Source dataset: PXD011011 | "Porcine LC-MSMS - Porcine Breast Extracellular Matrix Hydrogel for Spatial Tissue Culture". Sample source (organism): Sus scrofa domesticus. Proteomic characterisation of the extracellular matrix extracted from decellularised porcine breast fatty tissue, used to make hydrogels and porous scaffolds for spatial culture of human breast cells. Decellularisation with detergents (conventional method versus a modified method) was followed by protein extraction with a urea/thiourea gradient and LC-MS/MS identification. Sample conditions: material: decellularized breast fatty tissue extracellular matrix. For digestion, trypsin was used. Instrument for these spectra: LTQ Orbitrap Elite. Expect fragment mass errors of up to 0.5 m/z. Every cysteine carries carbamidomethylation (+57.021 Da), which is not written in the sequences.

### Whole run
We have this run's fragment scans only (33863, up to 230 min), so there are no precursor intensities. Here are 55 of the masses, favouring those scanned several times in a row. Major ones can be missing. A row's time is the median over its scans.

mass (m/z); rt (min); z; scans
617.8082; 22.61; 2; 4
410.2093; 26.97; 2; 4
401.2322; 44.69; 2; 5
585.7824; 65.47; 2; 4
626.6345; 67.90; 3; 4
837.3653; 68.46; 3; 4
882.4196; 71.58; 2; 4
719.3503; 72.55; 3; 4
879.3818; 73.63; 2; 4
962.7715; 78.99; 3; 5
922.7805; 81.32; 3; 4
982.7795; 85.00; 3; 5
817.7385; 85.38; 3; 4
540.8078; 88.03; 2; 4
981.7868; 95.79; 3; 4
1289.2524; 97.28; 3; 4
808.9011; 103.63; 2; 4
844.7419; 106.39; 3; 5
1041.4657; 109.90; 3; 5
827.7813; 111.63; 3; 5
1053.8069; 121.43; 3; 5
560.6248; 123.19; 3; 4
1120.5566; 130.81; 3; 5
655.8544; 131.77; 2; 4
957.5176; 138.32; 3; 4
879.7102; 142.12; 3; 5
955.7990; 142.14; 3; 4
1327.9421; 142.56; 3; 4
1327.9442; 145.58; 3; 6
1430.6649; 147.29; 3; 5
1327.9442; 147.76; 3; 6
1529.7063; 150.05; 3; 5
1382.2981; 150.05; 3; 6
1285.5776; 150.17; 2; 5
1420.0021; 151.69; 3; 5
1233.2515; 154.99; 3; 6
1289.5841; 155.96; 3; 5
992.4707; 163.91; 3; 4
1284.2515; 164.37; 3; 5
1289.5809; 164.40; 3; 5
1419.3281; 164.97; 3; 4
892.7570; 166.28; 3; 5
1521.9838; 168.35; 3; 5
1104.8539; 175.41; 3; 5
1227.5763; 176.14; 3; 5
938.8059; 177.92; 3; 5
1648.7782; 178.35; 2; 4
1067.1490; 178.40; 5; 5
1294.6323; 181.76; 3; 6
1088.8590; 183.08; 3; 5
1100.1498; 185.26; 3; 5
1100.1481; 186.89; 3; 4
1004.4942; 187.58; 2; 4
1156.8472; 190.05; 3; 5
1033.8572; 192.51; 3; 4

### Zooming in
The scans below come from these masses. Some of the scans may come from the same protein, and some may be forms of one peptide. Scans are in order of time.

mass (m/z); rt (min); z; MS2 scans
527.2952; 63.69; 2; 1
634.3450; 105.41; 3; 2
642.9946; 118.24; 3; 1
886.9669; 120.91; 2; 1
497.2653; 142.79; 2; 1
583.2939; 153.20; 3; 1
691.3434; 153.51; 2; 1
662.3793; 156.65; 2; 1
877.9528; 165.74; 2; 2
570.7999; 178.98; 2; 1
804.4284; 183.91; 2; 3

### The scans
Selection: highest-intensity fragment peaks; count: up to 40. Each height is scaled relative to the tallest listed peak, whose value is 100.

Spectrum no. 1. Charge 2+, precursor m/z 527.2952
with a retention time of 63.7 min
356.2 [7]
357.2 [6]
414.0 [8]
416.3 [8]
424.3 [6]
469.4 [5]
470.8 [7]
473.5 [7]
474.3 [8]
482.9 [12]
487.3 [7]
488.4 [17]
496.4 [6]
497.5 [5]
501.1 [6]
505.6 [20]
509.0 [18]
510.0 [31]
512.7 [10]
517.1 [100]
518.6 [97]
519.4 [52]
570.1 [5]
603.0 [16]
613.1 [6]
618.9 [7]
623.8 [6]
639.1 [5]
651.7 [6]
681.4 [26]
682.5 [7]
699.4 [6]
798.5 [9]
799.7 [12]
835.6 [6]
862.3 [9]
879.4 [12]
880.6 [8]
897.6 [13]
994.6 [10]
Peak labels: 699.4 -> y5 | 798.5 -> y6 | 897.6 -> y7 | 681.4 -> b5 | 879.4 -> b7 | 356.2 -> y3-NH3 | 518.6 -> prec-H2O++
Proposed peptide: RVVYYPTR, probability 99%
From: Collagen alpha-1(XIV) chain (A0A480NIR7)

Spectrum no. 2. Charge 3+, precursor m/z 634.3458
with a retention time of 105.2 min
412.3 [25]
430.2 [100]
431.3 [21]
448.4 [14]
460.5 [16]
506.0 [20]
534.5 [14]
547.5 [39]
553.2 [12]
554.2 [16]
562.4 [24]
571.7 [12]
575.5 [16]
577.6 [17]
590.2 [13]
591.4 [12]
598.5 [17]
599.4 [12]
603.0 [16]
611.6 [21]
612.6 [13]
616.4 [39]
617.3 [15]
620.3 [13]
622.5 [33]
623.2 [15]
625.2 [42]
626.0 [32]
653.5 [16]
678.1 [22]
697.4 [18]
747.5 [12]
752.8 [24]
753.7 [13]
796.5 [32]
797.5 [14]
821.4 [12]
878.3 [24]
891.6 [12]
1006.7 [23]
Peak labels: 460.5 -> y4 | 547.5 -> y5 | 747.5 -> y7 | 891.6 -> y9 | 1006.7 -> y10 | 603.0 -> y12++ | 598.5 -> b6 | 697.4 -> b7 | 796.5 -> b8 | 448.4 -> b9++ | 506.0 -> b10++ | 534.5 -> b11++ | 678.1 -> b14++ | 878.3 -> b18++ | 797.5 -> b8 M+1
Proposed peptide: GGKPEEVVVDGSISSTVLK, probability 99%
From: Collagen alpha-1(XIV) chain (A0A480NIR7)

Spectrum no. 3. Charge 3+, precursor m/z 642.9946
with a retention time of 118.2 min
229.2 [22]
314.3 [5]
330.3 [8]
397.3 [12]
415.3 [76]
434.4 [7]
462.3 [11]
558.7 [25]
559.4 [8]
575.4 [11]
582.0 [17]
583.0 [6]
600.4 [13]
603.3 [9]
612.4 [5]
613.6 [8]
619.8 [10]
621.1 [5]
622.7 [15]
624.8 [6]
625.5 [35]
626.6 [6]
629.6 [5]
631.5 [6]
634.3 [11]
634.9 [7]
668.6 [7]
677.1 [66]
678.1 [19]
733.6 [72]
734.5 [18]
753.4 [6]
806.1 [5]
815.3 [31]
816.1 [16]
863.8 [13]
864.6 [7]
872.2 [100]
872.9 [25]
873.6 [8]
Peak labels: 600.4 -> y6 | 603.3 -> y11++ | 677.1 -> y12++ | 733.6 -> y13++ | 815.3 -> y14++ | 872.2 -> y15++ | 582.0 -> y15+++ | 619.8 -> y16+++ | 462.3 -> b4 | 575.4 -> b5 | 229.2 -> y2-NH3 | 806.1 -> y14-H2O++
Proposed peptide: ALNYIFENSFKPEAGAR, probability 90%
From: Collagen alpha-1(XIV) chain (A0A480NIR7)

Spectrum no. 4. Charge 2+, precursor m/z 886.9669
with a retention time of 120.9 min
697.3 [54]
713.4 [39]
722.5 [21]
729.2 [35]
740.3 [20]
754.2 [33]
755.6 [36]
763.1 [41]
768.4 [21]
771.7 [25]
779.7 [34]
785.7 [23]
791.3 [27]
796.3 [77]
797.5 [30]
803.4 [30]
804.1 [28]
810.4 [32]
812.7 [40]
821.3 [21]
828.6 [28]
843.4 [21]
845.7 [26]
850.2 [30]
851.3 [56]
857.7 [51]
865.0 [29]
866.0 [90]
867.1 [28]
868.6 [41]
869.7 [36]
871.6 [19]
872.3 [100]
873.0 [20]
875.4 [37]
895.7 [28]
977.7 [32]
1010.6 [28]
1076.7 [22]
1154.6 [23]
Peak labels: 977.7 -> y10 | 1076.7 -> y11 | 697.3 -> b7 | 796.3 -> b8 | 1010.6 -> b10 | 1154.6 -> b12 | 768.4 -> a8 | 797.5 -> b8 M+1
Proposed peptide: GGKPEEVVVDGSISSTVL, probability 85%
From: Collagen alpha-1(XIV) chain (A0A480NIR7)

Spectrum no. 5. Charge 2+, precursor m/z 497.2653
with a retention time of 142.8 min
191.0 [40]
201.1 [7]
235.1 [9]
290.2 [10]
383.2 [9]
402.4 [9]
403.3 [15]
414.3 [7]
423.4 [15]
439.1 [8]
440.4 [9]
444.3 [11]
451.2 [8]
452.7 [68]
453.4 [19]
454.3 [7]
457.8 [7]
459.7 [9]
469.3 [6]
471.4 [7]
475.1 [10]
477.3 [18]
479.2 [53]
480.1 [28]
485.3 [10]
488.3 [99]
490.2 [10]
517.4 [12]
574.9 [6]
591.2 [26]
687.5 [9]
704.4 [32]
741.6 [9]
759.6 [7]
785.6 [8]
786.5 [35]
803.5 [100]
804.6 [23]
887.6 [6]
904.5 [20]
Peak labels: 191.0 -> y2 | 290.2 -> y3 | 403.3 -> y4 | 517.4 -> y5 | 759.6 -> y7 | 235.1 -> b2 | 477.3 -> b4 | 591.2 -> b5 | 704.4 -> b6 | 803.5 -> b7 | 904.5 -> b8 | 785.6 -> b7-H2O | 786.5 -> b7-NH3 | 887.6 -> b8-NH3 | 488.3 -> prec-H2O++ | 804.6 -> b7 M+1
Proposed peptide: SFLENLVTA, probability 99%
From: Collagen alpha-1(XIV) chain (A0A480NIR7)

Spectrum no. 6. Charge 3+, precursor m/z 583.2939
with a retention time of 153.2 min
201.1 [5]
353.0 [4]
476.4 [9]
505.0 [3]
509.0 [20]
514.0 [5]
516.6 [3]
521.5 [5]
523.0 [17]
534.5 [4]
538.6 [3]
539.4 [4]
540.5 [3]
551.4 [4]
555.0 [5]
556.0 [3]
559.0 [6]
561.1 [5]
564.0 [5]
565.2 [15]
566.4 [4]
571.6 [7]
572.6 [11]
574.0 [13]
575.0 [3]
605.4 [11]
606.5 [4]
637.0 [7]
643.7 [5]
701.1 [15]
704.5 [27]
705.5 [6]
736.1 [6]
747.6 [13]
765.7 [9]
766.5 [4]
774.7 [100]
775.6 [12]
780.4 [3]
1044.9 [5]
Peak labels: 476.4 -> y4 | 605.4 -> y5 | 704.5 -> y6 | 353.0 -> y6++ | 521.5 -> y9++ | 643.7 -> y11++ | 701.1 -> y12++ | 774.7 -> y13++ | 201.1 -> b2 | 523.0 -> b9++ | 572.6 -> b10++ | 637.0 -> b11++ | 765.7 -> y13-H2O++ | 514.0 -> b9-H2O++ | 606.5 -> y5 M+1 | 705.5 -> y6 M+1
Proposed peptide: AEFDLMHTVVESLTR, probability 99%
From: Collagen alpha-1(XIV) chain (A0A480NIR7)

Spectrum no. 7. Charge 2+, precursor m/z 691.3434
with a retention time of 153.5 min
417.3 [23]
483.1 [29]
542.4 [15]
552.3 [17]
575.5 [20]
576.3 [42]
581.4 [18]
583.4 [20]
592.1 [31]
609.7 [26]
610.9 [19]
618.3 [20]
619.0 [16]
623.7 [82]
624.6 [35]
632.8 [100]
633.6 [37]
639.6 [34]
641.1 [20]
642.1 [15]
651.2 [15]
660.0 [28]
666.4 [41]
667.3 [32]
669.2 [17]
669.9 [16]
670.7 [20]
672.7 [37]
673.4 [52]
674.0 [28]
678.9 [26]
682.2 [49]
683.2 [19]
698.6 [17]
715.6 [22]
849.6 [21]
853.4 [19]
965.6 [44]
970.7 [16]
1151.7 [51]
Peak labels: 417.3 -> y4 | 698.6 -> y7 | 583.4 -> b4 | 965.6 -> b8 | 1151.7 -> b10 | 666.4 -> b5-H2O | 682.2 -> prec-H2O++
Proposed peptide: FFCQTPAIADIV, probability 75%
From: Collagen alpha-1(XIV) chain (A0A480NIR7), if the peptide is right

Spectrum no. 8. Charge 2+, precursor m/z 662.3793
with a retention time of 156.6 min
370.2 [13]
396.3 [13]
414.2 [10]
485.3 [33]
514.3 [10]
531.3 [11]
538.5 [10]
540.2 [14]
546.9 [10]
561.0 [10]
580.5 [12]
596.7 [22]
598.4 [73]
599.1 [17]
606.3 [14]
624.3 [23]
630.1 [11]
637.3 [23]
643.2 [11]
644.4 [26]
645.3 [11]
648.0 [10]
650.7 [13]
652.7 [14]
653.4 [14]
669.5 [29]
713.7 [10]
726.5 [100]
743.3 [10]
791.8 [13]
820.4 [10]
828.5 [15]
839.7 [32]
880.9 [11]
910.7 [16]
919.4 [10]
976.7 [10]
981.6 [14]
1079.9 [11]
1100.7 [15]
Peak labels: 669.5 -> y6 | 726.5 -> y7 | 839.7 -> y8 | 910.7 -> y9 | 981.6 -> y10 | 414.2 -> b5 | 485.3 -> b6 | 598.4 -> b7 | 396.3 -> b5-H2O | 580.5 -> b7-H2O | 653.4 -> prec-H2O++
Proposed peptide: ASALAAIGPPTELL, probability 90%
From: Collagen alpha-1(XIV) chain (A0A480NIR7)

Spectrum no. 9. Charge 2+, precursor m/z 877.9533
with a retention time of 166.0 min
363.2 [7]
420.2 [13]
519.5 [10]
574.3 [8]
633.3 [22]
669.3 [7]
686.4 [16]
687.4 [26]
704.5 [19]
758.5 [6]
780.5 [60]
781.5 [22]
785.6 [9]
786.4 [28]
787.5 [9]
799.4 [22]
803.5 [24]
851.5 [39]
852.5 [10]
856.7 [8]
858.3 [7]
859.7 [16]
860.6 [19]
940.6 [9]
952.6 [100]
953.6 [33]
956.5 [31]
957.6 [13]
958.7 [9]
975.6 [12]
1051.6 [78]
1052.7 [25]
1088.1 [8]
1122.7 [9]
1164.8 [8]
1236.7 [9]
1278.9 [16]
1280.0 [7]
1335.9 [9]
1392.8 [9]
Against scan 5, this peptide measures about 761.38 Da heavier. The peaks in common include scan 5's b6 and b7. Moved by the same mass: that scan's y2 to 952.6 (y9 here), y3 to 1051.6 (y10 here), y4 to 1164.8 (y11 here), y5 to 1278.9 (y12 here).
Peak labels: 363.2 -> y3 | 420.2 -> y4 | 519.5 -> y5 | 633.3 -> y6 | 780.5 -> y7 | 851.5 -> y8 | 952.6 -> y9 | 1051.6 -> y10 | 1164.8 -> y11 | 1278.9 -> y12 | 704.5 -> b6 | 803.5 -> b7 | 975.6 -> b9 | 1122.7 -> b10 | 1236.7 -> b11 | 1335.9 -> b12 | 1392.8 -> b13 | 574.3 -> b5-NH3 | 686.4 -> b6-H2O | 687.4 -> b6-NH3 | 785.6 -> b7-H2O | 786.4 -> b7-NH3 | 781.5 -> y7 M+1 | 787.5 -> b7-NH3 M+1 | 852.5 -> y8 M+1 | 953.6 -> y9 M+1 | 1052.7 -> y10 M+1 | 1280.0 -> y12 M+1
Proposed peptide: SFLENLVTAFNVGSEK, probability 99%
From: Collagen alpha-1(XIV) chain (A0A480NIR7)

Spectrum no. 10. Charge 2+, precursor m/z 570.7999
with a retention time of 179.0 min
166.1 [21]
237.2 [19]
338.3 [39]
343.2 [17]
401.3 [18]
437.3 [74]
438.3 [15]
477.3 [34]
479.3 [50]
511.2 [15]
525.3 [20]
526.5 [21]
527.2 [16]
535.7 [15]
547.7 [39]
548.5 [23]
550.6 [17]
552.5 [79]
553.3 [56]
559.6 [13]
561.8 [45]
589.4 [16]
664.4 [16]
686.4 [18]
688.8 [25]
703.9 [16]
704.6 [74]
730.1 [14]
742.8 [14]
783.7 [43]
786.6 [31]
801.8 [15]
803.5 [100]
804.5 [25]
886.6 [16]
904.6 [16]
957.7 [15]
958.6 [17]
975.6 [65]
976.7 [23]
Relative to scan 5, the neutral mass is about 147.07 Da heavier. The peaks in common include scan 5's b4, b6, b7 and b8. Moved by the same mass: scan 5's y2 to 338.3 (y3 here), y3 to 437.3 (y4 here), y4 to 550.6 (y5 here), y5 to 664.4 (y6 here).
Peak labels: 166.1 -> y1 | 237.2 -> y2 | 338.3 -> y3 | 437.3 -> y4 | 550.6 -> y5 | 664.4 -> y6 | 477.3 -> b4 | 704.6 -> b6 | 803.5 -> b7 | 904.6 -> b8 | 975.6 -> b9 | 686.4 -> b6-H2O | 886.6 -> b8-H2O | 957.7 -> b9-H2O | 958.6 -> b9-NH3 | 561.8 -> prec-H2O++ | 438.3 -> y4 M+1 | 804.5 -> b7 M+1 | 976.7 -> b9 M+1
Proposed peptide: SFLENLVTAF, probability 99%
From: Collagen alpha-1(XIV) chain (A0A480NIR7)

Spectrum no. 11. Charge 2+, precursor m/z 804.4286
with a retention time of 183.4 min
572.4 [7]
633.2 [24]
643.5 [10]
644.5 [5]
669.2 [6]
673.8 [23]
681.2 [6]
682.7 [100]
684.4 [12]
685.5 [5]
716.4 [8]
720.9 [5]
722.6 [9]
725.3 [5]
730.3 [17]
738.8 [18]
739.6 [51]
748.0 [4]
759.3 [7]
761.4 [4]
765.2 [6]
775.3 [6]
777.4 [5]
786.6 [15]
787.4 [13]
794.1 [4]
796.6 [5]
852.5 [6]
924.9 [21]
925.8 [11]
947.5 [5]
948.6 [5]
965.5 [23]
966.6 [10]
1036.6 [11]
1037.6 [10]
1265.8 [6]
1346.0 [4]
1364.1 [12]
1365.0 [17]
Peak labels: 572.4 -> y5 | 643.5 -> y6 | 924.9 -> y9 | 684.4 -> b5 | 852.5 -> b7 | 965.5 -> b8 | 1036.6 -> b9 | 947.5 -> b8-H2O | 948.6 -> b8-NH3 | 644.5 -> y6 M+1 | 685.5 -> b5 M+1 | 925.8 -> y9 M+1 | 966.6 -> b8 M+1
Proposed peptide: FFCQTPAIADIVIL, probability 90%
From: Collagen alpha-1(XIV) chain (A0A480NIR7)

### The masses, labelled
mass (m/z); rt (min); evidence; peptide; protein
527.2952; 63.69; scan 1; RVVYYPTR; Collagen alpha-1(XIV) chain (A0A480NIR7)
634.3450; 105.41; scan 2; GGKPEEVVVDGSISSTVLK; Collagen alpha-1(XIV) chain (A0A480NIR7)
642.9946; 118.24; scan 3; ALNYIFENSFKPEAGAR; Collagen alpha-1(XIV) chain (A0A480NIR7)
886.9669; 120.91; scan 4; GGKPEEVVVDGSISSTVL; Collagen alpha-1(XIV) chain (A0A480NIR7)
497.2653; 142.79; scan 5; SFLENLVTA; Collagen alpha-1(XIV) chain (A0A480NIR7)
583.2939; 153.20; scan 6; AEFDLMHTVVESLTR; Collagen alpha-1(XIV) chain (A0A480NIR7)
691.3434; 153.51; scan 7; FFCQTPAIADIV (uncertain); Collagen alpha-1(XIV) chain (A0A480NIR7), if the peptide is right
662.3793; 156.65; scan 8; ASALAAIGPPTELL; Collagen alpha-1(XIV) chain (A0A480NIR7)
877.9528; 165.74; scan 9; SFLENLVTAFNVGSEK; Collagen alpha-1(XIV) chain (A0A480NIR7)
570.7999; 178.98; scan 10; SFLENLVTAF; Collagen alpha-1(XIV) chain (A0A480NIR7)
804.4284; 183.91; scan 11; FFCQTPAIADIVIL; Collagen alpha-1(XIV) chain (A0A480NIR7)

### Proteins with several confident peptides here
- Scans 1, 2, 3, 4, 5, 6, 8, 9, 10 and 11: 10 peptides of Collagen alpha-1(XIV) chain (A0A480NIR7). These scans cover residues 149-162, 179-194, 240-256, 318-332, 347-360 and 384-410 of its 1796 residues. Scan 7 may belong here too.